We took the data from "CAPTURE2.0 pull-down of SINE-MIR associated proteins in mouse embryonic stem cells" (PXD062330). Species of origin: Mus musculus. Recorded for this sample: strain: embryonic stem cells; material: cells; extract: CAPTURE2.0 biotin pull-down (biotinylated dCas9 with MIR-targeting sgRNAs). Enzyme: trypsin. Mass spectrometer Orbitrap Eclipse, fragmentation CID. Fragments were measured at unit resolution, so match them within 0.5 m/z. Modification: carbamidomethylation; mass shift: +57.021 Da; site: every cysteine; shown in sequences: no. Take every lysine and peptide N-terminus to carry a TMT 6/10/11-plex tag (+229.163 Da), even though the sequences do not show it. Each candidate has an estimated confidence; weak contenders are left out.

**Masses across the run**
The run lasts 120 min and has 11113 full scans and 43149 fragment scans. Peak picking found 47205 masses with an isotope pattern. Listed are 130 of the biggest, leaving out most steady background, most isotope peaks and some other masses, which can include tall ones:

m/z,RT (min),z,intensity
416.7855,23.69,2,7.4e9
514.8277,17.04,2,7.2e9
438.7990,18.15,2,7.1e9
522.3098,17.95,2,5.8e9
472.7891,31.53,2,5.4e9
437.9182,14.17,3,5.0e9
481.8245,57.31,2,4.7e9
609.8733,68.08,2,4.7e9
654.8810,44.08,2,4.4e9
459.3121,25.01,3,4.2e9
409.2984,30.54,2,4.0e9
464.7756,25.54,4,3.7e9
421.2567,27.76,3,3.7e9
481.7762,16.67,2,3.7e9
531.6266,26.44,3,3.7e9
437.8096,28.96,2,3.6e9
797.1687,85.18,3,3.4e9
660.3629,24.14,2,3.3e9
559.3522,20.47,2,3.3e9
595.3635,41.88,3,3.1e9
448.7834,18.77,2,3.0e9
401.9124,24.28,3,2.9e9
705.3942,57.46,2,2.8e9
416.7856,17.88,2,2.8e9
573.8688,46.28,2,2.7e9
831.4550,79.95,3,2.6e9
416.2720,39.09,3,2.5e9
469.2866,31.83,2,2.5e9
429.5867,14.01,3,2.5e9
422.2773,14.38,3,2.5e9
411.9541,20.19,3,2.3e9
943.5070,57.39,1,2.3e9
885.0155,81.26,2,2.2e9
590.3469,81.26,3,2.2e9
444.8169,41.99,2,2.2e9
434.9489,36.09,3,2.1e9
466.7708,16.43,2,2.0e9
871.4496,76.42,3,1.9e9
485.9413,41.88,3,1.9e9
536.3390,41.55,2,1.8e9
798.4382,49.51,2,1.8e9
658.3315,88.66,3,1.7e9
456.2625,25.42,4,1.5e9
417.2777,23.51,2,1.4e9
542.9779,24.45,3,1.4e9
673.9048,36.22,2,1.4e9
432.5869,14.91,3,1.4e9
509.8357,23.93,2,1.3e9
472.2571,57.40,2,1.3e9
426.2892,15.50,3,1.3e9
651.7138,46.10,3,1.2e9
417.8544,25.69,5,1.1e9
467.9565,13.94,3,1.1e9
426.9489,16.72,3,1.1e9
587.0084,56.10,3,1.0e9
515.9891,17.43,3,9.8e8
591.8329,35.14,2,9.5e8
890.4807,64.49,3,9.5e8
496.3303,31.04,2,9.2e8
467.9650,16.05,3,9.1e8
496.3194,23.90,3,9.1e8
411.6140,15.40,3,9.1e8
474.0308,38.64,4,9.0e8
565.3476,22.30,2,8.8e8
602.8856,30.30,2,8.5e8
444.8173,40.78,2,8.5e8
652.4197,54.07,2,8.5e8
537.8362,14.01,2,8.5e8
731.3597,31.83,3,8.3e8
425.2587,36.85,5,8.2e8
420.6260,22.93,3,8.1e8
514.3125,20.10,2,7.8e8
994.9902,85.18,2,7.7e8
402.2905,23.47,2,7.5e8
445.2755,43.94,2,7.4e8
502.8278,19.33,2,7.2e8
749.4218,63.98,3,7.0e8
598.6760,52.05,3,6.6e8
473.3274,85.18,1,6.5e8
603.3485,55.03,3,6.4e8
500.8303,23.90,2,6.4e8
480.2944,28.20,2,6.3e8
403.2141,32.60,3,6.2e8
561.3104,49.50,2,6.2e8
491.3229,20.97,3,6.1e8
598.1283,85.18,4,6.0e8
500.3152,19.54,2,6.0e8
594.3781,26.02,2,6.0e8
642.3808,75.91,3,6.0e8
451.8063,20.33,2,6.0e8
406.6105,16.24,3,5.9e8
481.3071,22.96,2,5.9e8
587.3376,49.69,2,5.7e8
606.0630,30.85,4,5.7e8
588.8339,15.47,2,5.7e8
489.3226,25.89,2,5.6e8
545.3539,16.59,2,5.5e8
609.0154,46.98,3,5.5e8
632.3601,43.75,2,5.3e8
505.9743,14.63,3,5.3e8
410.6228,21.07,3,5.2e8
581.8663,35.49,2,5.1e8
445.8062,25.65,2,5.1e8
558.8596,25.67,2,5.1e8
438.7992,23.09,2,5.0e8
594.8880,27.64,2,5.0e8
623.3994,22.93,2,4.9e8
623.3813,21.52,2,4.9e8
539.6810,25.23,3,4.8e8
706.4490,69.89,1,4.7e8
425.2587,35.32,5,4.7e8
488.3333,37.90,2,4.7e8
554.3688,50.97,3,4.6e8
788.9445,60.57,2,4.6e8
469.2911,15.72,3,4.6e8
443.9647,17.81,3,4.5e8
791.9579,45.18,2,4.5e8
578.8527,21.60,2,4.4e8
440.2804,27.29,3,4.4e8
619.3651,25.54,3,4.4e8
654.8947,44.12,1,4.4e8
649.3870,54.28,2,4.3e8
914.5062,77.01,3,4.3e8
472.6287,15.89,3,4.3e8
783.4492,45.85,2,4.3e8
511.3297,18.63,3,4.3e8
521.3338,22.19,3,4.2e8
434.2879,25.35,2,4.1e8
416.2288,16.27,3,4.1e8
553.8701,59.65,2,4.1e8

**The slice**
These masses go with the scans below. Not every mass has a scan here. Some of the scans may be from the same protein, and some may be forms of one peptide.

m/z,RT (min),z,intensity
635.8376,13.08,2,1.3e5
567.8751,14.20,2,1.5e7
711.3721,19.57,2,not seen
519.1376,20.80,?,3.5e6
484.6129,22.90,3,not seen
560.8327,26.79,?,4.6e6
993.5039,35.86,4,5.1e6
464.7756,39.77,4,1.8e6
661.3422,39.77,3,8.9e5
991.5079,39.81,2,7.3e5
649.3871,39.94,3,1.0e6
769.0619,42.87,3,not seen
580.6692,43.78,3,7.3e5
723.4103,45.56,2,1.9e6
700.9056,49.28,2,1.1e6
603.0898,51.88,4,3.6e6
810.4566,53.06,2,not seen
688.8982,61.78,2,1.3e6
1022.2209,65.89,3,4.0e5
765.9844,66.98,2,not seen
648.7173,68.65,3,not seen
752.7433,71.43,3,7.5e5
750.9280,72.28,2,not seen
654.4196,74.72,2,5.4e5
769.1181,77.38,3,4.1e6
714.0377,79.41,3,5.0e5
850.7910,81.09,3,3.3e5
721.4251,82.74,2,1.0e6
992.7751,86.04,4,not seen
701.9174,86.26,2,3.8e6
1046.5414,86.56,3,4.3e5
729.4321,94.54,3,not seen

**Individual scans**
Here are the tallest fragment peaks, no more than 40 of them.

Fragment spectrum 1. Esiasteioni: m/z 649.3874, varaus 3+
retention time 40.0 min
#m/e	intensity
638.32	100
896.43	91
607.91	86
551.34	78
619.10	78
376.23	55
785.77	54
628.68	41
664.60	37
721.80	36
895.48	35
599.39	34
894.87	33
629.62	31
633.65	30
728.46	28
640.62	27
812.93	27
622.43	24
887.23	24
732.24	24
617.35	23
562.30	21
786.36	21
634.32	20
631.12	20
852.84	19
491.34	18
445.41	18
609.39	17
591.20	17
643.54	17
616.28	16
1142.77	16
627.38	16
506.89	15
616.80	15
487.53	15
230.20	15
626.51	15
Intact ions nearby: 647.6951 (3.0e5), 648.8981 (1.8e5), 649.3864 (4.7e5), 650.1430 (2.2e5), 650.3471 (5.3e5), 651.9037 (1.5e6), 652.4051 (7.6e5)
Likeliest peptide: EKEQQLLQDK
Reliability: 0.99
Next best: none in contention
Peak labels: b6++ at 607.91, y7++ or b5++ at 551.34, y3+ at 619.10, y1+ at 376.23, b9++ at 785.77, b7++ at 664.60, b8++ at 728.46, y4+ at 732.24, y2+ at 491.34, p-H2O+++ at 643.54, y8++ at 616.28, y6++ or b4++ at 487.53

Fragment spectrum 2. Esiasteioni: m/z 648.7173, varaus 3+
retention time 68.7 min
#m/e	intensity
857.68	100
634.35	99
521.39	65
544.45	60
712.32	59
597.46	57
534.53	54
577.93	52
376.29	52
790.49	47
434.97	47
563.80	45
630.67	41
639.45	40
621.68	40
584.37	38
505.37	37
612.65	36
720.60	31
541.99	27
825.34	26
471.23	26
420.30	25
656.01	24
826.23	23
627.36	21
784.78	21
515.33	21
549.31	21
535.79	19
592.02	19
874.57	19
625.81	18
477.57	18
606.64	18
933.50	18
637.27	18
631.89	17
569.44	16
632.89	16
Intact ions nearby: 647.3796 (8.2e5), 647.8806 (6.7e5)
Likeliest peptide: VASLGSLPLSGVEEK
Reliability: 0.90
Next best: none in contention
Peak labels: b7+ at 857.68, y3+ at 634.35, y8++ at 544.45, b11-H2O++ at 597.46, b9++ at 534.53, b10++ at 577.93, y1+ at 376.29, y5+ at 790.49, b5-H2O+ at 639.45, y2+ at 505.37, b13++ at 720.60, b7-H2O++ at 420.30, b12++ at 656.01, y9-H2O++ at 592.02, b11++ at 606.64

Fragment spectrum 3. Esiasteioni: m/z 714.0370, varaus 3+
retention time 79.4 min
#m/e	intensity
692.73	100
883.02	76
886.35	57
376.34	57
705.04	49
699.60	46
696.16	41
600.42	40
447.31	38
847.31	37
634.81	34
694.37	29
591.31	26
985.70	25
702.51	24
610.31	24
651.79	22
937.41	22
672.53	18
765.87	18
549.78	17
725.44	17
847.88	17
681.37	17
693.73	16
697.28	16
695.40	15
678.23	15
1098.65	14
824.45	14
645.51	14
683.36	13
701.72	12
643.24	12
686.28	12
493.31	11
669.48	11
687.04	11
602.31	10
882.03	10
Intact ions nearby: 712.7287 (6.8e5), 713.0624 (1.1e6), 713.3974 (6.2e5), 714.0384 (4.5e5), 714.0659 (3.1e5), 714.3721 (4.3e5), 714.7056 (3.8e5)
Likeliest peptide: TTGFGMIYDSLDYAK
Reliability: 0.90
Next best: none in contention
Peak labels: b14++ at 883.02, y1+ at 376.34, b11-H2O++ at 699.60, y2+ at 447.31, b13++ at 847.31, y3+ at 610.31, b10++ at 651.79, b7+ at 937.41, b12++ at 765.87, y4+ at 725.44, b6+ at 824.45, y8++ at 602.31

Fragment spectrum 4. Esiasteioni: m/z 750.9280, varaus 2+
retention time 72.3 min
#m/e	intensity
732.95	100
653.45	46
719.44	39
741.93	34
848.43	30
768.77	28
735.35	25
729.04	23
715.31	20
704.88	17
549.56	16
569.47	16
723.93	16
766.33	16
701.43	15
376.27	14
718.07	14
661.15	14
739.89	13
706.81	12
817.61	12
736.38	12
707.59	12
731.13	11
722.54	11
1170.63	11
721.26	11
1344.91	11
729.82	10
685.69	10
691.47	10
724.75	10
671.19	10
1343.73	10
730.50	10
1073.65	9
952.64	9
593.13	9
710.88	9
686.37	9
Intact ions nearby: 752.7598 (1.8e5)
Likeliest peptide: TFAWLPGAPGVR
Reliability: 0.90
Next best: none in contention
Peak labels: y7+ at 653.45, p-H2O++ at 741.93, b5+ at 848.43, b4+ at 735.35, y8+ at 766.33, b4+ iso1 at 736.38, y11+ or b9+ at 1170.63, b8+ at 1073.65, y9+ at 952.64

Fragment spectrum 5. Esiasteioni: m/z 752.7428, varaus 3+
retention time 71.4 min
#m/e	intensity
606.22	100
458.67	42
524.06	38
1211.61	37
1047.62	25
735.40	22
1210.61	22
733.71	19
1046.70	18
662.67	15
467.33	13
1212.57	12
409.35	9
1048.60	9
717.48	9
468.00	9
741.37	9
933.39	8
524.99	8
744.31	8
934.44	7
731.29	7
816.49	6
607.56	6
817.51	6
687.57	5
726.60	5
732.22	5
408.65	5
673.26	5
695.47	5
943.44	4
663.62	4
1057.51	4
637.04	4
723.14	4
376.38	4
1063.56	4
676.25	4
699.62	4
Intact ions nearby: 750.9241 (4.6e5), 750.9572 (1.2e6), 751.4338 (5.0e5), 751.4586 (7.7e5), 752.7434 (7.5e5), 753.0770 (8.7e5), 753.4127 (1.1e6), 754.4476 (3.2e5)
Likeliest peptide: SFLVASVLPGPDGNVNSPTR
Reliability: 0.60
Next best: none of these (0.40)
Peak labels: y12++ at 606.22, b8++ at 524.06, b13++ at 735.40, y12+ at 1210.61, b8+ at 1046.70, y13++ at 662.67, b7++ at 467.33, b6-H2O+ at 816.49, b13-H2O++ at 726.60, y6+ at 673.26, b4+ at 676.25

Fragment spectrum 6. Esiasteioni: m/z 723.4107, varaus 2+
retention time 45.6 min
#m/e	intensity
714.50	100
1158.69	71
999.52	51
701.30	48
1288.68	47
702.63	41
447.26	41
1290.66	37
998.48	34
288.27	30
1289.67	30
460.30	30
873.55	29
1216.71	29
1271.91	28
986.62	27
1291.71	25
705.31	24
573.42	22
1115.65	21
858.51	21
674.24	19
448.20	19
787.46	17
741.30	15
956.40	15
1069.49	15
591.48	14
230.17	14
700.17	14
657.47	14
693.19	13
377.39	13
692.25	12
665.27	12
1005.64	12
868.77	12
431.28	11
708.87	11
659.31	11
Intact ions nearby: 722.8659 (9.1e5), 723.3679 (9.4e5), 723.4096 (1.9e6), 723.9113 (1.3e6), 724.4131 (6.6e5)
Likeliest peptide: GGELGGSPAGGK with an M+1 precursor
Reliability: 0.25
Next best: none of these (0.75)
Peak labels: y11+ at 1158.69, b7+ at 787.46, b11+ at 1069.49, b6+ at 700.17

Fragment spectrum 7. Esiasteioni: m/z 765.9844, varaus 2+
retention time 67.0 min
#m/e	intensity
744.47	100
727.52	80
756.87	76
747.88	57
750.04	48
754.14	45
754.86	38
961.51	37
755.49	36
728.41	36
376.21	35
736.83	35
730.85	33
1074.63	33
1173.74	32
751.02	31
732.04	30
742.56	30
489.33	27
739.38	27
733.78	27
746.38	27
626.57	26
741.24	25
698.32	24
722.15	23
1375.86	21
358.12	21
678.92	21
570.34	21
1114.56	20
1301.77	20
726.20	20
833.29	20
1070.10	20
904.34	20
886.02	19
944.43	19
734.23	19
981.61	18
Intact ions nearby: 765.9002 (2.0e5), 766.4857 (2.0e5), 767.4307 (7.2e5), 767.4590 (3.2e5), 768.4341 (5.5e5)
Likeliest peptide: QVLQGLLSSK
Reliability: 0.99
Next best: none in contention
Peak labels: p-H2O++ at 756.87, y7+ at 961.51, b5+ at 755.49, y1+ at 376.21, y8+ at 1074.63, y9+ at 1173.74, b4+ at 698.32, b1+ at 358.12, b3+ at 570.34, y7-NH3+ at 944.43, b7+ at 981.61

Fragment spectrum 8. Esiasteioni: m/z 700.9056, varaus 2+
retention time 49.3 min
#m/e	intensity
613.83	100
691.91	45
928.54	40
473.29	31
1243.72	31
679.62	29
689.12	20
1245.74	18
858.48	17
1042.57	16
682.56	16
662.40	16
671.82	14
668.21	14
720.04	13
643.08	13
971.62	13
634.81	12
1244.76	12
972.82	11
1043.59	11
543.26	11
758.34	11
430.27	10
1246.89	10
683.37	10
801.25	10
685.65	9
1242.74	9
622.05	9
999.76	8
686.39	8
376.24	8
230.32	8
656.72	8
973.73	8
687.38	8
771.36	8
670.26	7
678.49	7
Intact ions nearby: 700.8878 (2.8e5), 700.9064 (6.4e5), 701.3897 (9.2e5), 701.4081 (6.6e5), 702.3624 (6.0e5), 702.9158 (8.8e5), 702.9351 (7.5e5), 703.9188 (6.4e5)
Likeliest peptide: EALSGALQGGLR
Reliability: 0.99
Next best: none in contention
Peak labels: p-H2O++ at 691.91, y9+ at 858.48, y11+ at 1042.57, y10+ at 971.62, y11+ iso1 at 1043.59, b3+ at 543.26, b6+ at 758.34, b2+ at 430.27, b8+ at 999.76, y8+ at 771.36, b5-NH3+ at 670.26

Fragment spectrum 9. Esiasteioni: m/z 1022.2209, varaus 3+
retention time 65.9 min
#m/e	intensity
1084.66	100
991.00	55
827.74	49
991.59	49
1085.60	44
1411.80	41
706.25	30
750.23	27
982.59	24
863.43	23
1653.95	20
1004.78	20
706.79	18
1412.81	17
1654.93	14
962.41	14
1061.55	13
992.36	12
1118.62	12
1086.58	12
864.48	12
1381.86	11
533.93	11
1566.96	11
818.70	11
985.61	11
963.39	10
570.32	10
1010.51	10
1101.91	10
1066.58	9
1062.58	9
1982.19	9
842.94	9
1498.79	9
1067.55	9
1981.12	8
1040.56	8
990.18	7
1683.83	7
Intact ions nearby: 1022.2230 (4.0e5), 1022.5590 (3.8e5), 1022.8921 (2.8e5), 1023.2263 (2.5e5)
Likeliest peptide: LVNTLNTVPSLGQSPGPVVVSNNSSAQR
Reliability: 0.90
Next best: none in contention
Peak labels: b8+ at 1084.66, y20++ at 991.00, b14++ at 827.74, b8+ iso1 at 1085.60, y14+ at 1411.80, y14++ at 706.25, y15++ at 750.23, y8+ at 863.43, b14+ at 1653.95, y14+ iso1 at 1412.81, b14+ iso1 at 1654.93, y9+ at 962.41, y10+ at 1061.55, y8+ iso1 at 864.48, b11+ at 1381.86, b13+ at 1566.96, b14-H2O++ at 818.70, b7+ at 985.61, y9+ iso1 at 963.39, b20++ at 1101.91, b8-H2O+ at 1066.58, y10+ iso1 at 1062.58, y20+ iso1 at 1982.19, y15+ at 1498.79, y20+ at 1981.12, y21++ at 1040.56, y17+ at 1683.83

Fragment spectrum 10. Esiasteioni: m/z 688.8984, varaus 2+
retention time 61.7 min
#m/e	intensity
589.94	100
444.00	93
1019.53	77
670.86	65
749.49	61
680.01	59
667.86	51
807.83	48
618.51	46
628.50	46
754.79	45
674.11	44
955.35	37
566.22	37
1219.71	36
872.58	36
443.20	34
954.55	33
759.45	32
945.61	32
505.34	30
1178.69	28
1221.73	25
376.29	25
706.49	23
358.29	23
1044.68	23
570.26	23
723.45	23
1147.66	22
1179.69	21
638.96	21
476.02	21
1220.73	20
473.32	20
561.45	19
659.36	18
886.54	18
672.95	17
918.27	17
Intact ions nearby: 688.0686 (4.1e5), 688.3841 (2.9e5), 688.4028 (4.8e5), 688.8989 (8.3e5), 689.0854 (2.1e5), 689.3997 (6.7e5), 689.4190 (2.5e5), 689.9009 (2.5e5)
Likeliest peptide: QFIMPVVSAR
Reliability: 0.99
Next best: none in contention
Peak labels: y9+ at 1019.53, b4+ at 749.49, p-H2O++ at 680.01, b3+ at 618.51, y6+ at 628.50, y8+ at 872.58, y7+ at 759.45, b6+ at 945.61, b2+ at 505.34, b1+ at 358.29, b7+ at 1044.68

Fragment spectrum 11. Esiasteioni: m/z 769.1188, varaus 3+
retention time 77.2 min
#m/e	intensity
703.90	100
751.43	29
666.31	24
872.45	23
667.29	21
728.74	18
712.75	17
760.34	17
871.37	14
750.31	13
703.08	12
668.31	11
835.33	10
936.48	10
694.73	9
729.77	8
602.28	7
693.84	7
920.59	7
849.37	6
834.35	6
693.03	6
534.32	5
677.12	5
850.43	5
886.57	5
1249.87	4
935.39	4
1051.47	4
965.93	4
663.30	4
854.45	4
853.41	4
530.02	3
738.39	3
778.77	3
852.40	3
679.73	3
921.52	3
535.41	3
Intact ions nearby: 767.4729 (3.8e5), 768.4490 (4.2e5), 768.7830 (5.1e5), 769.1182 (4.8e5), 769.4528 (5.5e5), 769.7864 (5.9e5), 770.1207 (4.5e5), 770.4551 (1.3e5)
Likeliest peptide: no reliable match

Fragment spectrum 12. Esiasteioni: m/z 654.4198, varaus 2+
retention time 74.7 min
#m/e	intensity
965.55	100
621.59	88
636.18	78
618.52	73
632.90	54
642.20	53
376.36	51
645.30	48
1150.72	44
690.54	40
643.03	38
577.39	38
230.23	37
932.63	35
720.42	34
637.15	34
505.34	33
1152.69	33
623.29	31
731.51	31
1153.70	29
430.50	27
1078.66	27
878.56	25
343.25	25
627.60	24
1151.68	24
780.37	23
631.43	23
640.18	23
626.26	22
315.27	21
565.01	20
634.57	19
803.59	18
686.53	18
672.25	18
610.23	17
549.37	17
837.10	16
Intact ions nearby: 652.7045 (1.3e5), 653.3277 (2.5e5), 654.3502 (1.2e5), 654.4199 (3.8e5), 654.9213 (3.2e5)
Likeliest peptide: ISFILEK
Reliability: 0.99
Next best: none in contention
Peak labels: y6+ at 965.55, y3+ at 618.52, y1+ at 376.36, p-H2O++ at 645.30, b4+ at 690.54, b3+ at 577.39, b6+ at 932.63, y2+ at 505.34, y4+ at 731.51, b2+ at 430.50, y5+ at 878.56, b1+ at 343.25, a1+ at 315.27, b5+ at 803.59, a3+ at 549.37

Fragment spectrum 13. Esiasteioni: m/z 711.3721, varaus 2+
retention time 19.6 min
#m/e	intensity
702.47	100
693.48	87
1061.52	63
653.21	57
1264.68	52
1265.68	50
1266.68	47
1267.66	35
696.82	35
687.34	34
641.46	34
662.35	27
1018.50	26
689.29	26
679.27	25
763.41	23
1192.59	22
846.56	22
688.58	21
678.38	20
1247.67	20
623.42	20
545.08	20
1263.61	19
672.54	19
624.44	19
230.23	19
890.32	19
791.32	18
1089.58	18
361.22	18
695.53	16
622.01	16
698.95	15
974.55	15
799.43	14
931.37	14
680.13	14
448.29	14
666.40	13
Likeliest peptide: MSQSQVQAASR
Reliability: 0.99
Next best: none in contention
Peak labels: p-H2O++ at 702.47, y10+ at 1061.52, b7+ at 1018.50, a5+ at 763.41, y8+ at 846.56, b10+ at 1247.67, b6+ at 890.32, b5+ at 791.32, b8+ at 1089.58, b1+ at 361.22, y9+ at 974.55, b2+ at 448.29

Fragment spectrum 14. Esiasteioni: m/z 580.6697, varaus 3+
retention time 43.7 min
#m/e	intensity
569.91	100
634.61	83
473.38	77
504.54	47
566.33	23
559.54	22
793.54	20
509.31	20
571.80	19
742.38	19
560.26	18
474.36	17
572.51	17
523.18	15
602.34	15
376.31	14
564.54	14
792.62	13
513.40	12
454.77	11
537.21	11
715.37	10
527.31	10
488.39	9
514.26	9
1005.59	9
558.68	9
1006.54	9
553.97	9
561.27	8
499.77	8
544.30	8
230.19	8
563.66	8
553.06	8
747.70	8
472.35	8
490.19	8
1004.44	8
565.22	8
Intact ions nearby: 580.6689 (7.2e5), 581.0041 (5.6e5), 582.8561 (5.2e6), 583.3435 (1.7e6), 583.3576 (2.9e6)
Likeliest peptide: TPNEAPSVLEPK
Reliability: 0.90
Next best: none in contention
Peak labels: b9++ at 569.91, b10++ at 634.61, y2+ at 473.38, b8-H2O++ at 504.54, b5+ at 742.38, y2+ iso1 at 474.36, y3+ at 602.34, y1+ at 376.31, b8++ at 513.40, b7-H2O++ at 454.77, y4+ at 715.37, y7++ at 499.77

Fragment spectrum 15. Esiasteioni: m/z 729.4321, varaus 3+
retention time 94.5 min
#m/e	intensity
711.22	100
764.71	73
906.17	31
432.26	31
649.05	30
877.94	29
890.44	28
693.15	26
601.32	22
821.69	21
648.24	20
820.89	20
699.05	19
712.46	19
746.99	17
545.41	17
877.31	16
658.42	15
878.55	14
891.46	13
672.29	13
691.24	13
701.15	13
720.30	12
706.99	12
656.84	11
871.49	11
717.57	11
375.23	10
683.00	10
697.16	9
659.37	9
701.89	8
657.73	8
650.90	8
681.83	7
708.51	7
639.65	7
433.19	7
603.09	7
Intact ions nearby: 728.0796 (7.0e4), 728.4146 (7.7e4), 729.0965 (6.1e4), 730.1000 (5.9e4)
Likeliest peptide: FLTGLEPDVINVLIGSIR with an M+1 precursor
Reliability: 0.90
Next best: none in contention
Peak labels: b12++ at 764.71, b15++ at 906.17, y4+ at 432.26, b6+ at 890.44, b9++ at 601.32, b4+ or y12++ at 648.24, b13++ at 820.89, y5+ at 545.41, y6+ at 658.42, b6+ iso1 at 891.46, y8+ at 871.49, y3+ at 375.23, y12-H2O++ at 639.65, y4+ iso1 at 433.19

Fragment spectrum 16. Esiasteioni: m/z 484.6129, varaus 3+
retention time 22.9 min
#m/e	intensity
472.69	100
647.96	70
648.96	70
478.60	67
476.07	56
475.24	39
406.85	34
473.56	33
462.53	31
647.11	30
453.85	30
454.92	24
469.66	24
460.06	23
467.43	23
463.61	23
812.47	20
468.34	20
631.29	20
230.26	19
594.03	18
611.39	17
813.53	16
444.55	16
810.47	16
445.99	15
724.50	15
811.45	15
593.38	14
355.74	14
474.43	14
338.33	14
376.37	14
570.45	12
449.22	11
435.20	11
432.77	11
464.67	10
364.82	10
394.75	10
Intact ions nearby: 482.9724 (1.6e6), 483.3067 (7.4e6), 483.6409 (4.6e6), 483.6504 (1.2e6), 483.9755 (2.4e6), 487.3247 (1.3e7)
Likeliest peptide: EGPGPGPGTPK
Reliability: 0.95
Next best: none in contention
Peak labels: p-H2O+++ at 478.60, y4+ at 631.29, b6+ at 724.50, y1+ at 376.37, b4+ at 570.45, y5++ at 364.82

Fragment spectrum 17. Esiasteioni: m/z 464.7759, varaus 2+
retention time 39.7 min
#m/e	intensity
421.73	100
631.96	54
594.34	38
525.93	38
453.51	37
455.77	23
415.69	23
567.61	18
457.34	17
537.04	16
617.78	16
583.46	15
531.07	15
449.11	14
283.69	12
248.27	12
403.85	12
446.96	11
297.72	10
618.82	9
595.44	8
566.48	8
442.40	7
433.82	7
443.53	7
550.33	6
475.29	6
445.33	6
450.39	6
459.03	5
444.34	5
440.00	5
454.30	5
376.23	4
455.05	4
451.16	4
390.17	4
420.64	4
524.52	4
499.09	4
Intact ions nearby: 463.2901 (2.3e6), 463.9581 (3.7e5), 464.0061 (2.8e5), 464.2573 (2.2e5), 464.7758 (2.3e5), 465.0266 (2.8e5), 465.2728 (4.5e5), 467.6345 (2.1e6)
Likeliest peptide: not identified

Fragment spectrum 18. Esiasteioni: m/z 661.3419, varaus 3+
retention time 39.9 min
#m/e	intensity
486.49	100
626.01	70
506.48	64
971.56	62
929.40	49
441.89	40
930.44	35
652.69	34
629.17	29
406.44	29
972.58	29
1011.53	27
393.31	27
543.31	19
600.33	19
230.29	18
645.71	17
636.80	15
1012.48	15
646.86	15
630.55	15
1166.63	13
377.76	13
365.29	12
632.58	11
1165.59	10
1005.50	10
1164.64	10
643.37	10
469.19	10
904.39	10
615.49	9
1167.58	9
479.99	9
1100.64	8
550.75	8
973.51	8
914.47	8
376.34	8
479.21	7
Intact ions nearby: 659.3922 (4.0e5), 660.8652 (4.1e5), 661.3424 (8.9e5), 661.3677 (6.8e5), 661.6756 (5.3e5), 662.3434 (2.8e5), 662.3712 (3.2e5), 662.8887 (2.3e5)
Likeliest peptide: GGGAAGPGGAEPGEDTALLR
Reliability: 0.90
Next best: none in contention
Peak labels: y9++ at 486.49, b11++ at 506.48, y9+ at 971.56, b10++ at 441.89, b9++ at 406.44, y9+ iso1 at 972.58, b11+ at 1011.53, b5+ at 543.31, b6+ at 600.33, b11+ iso1 at 1012.48, b8++ at 377.76, b13+ at 1165.59, y13++ at 643.37, b19++ at 904.39, y10+ at 1100.64, y10++ at 550.75

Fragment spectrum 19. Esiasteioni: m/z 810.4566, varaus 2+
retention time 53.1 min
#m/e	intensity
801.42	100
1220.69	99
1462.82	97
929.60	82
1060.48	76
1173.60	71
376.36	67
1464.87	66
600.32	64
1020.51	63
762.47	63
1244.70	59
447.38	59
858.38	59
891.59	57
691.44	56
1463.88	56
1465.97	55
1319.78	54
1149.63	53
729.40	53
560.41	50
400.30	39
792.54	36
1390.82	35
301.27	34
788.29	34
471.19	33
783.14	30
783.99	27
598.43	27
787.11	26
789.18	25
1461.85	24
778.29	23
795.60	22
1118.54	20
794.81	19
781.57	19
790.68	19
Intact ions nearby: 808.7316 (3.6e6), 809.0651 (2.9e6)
Likeliest peptide: AVAEEEAMLAK
Reliability: 0.99
Next best: none in contention
Peak labels: p-H2O++ at 801.42, y9+ at 1220.69, b7+ at 929.60, b8+ at 1060.48, b9+ at 1173.60, y1+ at 376.36, b4+ at 600.32, y7+ at 1020.51, y5+ at 762.47, b10+ at 1244.70, y2+ at 447.38, b6+ at 858.38, y6+ at 891.59, y4+ at 691.44, y10+ at 1319.78, y8+ at 1149.63, b5+ at 729.40, y3+ at 560.41, b2+ at 400.30, b1+ at 301.27, b3+ at 471.19

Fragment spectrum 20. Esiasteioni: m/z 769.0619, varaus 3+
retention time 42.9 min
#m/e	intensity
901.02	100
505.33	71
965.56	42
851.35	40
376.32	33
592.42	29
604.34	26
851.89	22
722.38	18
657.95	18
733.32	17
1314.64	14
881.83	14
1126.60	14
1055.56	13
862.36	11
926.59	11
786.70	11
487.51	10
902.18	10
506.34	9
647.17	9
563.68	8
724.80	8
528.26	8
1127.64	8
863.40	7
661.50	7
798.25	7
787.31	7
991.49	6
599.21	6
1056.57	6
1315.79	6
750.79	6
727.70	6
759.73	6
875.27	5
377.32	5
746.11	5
Likeliest peptide: QLQQAQEAGMEEEVEK
Reliability: 0.99
Next best: none in contention
Peak labels: b14++ at 901.02, y2+ at 505.33, b15++ at 965.56, b13++ at 851.35, y1+ at 376.32, b9++ at 592.42, y3+ at 604.34, b11++ at 722.38, b10++ at 657.95, y4+ at 733.32, b10+ at 1314.64, b8+ at 1126.60, b7+ at 1055.56, y5+ at 862.36, b6+ at 926.59, b12++ at 786.70, y2+ iso1 at 506.34, b8++ at 563.68, b7++ at 528.26, b8+ iso1 at 1127.64, y5+ iso1 at 863.40, y6+ at 991.49, b7+ iso1 at 1056.57, b10+ iso1 at 1315.79, y1+ iso1 at 377.32

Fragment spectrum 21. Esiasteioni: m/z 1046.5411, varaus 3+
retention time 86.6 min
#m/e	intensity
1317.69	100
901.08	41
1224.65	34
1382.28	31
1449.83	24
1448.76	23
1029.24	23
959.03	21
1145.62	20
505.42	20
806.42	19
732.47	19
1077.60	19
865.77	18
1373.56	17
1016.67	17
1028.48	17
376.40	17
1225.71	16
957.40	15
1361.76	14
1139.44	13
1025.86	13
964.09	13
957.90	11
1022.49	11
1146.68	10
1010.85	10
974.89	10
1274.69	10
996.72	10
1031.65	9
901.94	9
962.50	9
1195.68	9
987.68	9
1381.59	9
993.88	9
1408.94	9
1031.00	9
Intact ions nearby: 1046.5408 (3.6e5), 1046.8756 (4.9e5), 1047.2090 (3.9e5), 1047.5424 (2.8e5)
Likeliest peptide: SSSLSDPLEESSPIAAIFDTENLEK
Reliability: 0.99
Next best: none in contention
Peak labels: b16++ at 901.08, y8+ at 1224.65, b12+ iso1 at 1449.83, b12+ at 1448.76, b9+ at 1145.62, y2+ at 505.42, b6+ at 806.42, y4+ at 732.47, y7+ at 1077.60, b15++ at 865.77, b8+ at 1016.67, y1+ at 376.40, y8+ iso1 at 1225.71, b17++ at 957.40, b11+ at 1361.76, b20++ at 1139.44, b9+ iso1 at 1146.68, b10+ at 1274.69, y6+ at 962.50, b24++ at 1381.59, y10+ at 1408.94, b18++ at 1031.00

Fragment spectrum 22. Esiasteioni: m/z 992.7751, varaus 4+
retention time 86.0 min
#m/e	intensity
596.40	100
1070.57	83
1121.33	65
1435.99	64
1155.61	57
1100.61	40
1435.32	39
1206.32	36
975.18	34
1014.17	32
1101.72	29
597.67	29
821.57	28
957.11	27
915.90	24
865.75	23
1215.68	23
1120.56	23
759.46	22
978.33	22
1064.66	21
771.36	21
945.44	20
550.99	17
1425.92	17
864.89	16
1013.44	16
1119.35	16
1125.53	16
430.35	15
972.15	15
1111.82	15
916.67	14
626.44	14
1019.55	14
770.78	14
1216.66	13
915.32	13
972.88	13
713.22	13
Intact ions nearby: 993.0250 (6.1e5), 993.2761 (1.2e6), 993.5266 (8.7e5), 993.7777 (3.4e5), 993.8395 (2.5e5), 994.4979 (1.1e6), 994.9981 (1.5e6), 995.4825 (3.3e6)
Likeliest peptide: TVPVSSNDAPSGTLQEAAALTSTDPLPVFLYPPVQR
Reliability: 0.90
Next best: none in contention
Peak labels: y5+ at 596.40, b9+ at 1100.61, b9+ iso1 at 1101.72, y14++ at 821.57, y10+ at 1215.68, b21++ at 1120.56, y6+ at 759.46, b18++ at 978.33, b9++ or y9-H2O++ at 550.99, y12+ or b27++ at 1425.92, b19++ at 1013.44, b2+ at 430.35, y17++ at 972.15, b21-H2O++ at 1111.82, b4+ at 626.44, y8+ at 1019.55, y10+ iso1 at 1216.66

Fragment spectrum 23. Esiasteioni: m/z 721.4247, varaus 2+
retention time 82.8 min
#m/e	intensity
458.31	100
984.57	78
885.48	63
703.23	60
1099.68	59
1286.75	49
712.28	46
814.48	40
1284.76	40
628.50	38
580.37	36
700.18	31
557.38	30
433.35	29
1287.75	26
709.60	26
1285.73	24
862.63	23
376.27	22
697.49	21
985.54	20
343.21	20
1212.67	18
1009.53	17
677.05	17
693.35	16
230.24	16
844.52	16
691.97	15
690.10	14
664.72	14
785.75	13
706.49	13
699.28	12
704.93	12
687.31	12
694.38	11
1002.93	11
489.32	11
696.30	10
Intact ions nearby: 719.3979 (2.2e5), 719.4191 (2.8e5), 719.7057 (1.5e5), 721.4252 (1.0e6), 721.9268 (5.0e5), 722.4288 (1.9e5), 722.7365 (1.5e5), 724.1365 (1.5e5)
Likeliest peptide: IDVASFFGK
Reliability: 0.99
Next best: none in contention
Peak labels: b2+ at 458.31, y7+ at 984.57, y6+ at 885.48, y8+ at 1099.68, p-H2O++ at 712.28, y5+ at 814.48, b4+ at 628.50, y3+ at 580.37, b3+ at 557.38, y2+ at 433.35, b6+ at 862.63, y1+ at 376.27, b5-H2O+ at 697.49, y7+ iso1 at 985.54, b1+ at 343.21, b7+ at 1009.53, b6-H2O+ at 844.52

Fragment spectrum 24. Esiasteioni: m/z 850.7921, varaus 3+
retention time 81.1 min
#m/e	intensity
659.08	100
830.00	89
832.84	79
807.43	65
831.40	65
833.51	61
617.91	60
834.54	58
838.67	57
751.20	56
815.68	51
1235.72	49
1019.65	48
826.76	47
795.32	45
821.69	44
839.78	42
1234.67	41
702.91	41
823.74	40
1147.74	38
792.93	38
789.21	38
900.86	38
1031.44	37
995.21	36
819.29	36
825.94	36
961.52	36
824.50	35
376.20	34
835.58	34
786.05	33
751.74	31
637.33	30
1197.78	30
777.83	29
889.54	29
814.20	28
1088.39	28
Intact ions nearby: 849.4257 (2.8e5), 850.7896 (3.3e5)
Likeliest peptide: AELESFLQSPSGNPLNFNK
Reliability: 0.90
Next best: none in contention
Peak labels: y10++ at 659.08, b9++ at 617.91, b7+ at 1019.65, b13++ at 795.32, b9+ at 1234.67, b8+ at 1147.74, b15++ at 900.86, b17++ at 1031.44, y6+ at 961.52, y1+ at 376.20, y3+ at 637.33, b6-NH3+ at 889.54, y13-H2O++ at 814.20, b18++ at 1088.39

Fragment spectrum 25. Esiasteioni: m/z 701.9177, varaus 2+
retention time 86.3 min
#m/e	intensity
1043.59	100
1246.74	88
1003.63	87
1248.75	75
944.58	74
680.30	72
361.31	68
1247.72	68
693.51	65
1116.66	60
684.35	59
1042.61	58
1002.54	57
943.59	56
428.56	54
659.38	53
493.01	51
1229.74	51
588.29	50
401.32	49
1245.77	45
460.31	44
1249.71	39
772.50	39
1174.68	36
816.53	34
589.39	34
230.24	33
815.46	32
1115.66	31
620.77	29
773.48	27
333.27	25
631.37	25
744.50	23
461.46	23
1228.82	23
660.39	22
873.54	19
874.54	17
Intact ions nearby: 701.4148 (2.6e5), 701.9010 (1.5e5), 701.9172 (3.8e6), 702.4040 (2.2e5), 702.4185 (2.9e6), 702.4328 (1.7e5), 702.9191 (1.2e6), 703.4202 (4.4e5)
Likeliest peptide: MVQALTELLR
Reliability: 0.99
Next best: none in contention
Peak labels: b1+ at 361.31, y9+ at 1042.61, b7+ at 1002.54, y8+ at 943.59, b4+ at 659.38, b3+ at 588.29, y3+ at 401.32, b2+ at 460.31, b5+ at 772.50, y7+ at 815.46, b8+ at 1115.66, a1+ at 333.27, y5+ at 631.37, y6+ at 744.50, b9+ at 1228.82, b4+ iso1 at 660.39, b6+ at 873.54

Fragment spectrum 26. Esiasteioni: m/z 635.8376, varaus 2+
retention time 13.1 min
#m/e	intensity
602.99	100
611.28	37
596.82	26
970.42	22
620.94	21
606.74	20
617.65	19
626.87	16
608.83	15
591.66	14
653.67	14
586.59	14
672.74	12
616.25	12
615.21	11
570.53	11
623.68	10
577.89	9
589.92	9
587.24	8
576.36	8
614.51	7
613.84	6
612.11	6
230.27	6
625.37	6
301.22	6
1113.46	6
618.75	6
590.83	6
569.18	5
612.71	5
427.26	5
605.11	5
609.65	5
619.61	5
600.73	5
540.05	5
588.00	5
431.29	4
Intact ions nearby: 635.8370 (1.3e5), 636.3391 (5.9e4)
Likeliest peptide: APGGGAAEQQR
Reliability: 0.90
Next best: none in contention
Peak labels: y10+ at 970.42, p-H2O++ at 626.87, b1+ at 301.22, b5+ at 569.18, a3+ at 427.26, y3+ at 431.29

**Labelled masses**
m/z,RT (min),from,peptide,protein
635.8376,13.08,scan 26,APGGGAAEQQR,Cbx2
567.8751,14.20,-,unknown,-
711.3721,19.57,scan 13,MSQSQVQAASR,Cbx2
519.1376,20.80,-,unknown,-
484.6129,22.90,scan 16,EGPGPGPGTPK,Kmt2b
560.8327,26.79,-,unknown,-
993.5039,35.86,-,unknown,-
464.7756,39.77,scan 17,unknown,-
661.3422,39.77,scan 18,GGGAAGPGGAEPGEDTALLR,Kmt2b
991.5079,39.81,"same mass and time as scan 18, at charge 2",GGGAAGPGGAEPGEDTALLR,Kmt2b
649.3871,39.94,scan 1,EKEQQLLQDK,Pnisr
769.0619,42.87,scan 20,QLQQAQEAGMEEEVEK,Fen1
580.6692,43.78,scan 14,TPNEAPSVLEPK,Pnisr
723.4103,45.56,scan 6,GGELGGSPAGGK with an M+1 precursor (only a guess),"Cbx2, if the peptide is right"
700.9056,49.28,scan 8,EALSGALQGGLR,Kmt2b
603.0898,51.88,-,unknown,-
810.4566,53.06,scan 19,AVAEEEAMLAK,Kmt2b
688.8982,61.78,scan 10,QFIMPVVSAR,Kmt2b
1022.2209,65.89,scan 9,LVNTLNTVPSLGQSPGPVVVSNNSSAQR,Pogz
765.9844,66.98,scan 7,QVLQGLLSSK,Kmt2b
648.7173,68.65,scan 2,VASLGSLPLSGVEEK,Kmt2b
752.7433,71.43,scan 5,SFLVASVLPGPDGNVNSPTR (uncertain),"Pogz, if the peptide is right"
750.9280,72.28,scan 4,TFAWLPGAPGVR,Kmt2b
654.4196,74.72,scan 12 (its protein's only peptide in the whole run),ISFILEK,Cdca5 (rests on one peptide)
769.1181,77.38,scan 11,unknown,-
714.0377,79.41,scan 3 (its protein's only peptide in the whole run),TTGFGMIYDSLDYAK,Rps24 (rests on one peptide)
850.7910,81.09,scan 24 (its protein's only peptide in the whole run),AELESFLQSPSGNPLNFNK,Ncapg2 (rests on one peptide)
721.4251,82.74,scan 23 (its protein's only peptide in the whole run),IDVASFFGK,Adnp2 (rests on one peptide)
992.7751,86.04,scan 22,TVPVSSNDAPSGTLQEAAALTSTDPLPVFLYPPVQR,Pogz
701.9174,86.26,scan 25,MVQALTELLR,Kmt2b
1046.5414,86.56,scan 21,SSSLSDPLEESSPIAAIFDTENLEK,Dsp
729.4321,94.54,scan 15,FLTGLEPDVINVLIGSIR with an M+1 precursor,Kmt2b

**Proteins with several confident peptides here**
- Scans 1 and 14: 2 peptides of Arginine/serine-rich protein PNISR (Pnisr, A2AJT4). These scans cover residues 430-439 and 485-496 of its 805 residues.
- Scans 2, 4, 7, 8, 10, 15, 16, 18, 19 and 25: 10 peptides of Histone-lysine N-methyltransferase 2B (Kmt2b, O08550). These scans cover residues 50-69, 188-197, 271-281, 396-406, 536-545, 782-796, 1409-1430, 1725-1742 and 2158-2169 of its 2713 residues.
- Scans 9 and 22: 2 peptides of Pogo transposable element with ZNF domain (Pogz, Q8BZH4). These scans cover residues 320-347 and 696-731 of its 1409 residues. Scan 5 may belong here too.
- Scans 13 and 26: 2 peptides of Chromobox protein homolog 2 (Cbx2, P30658). These scans cover residues 263-273 and 312-322 of its 519 residues. Scan 6 may belong here too.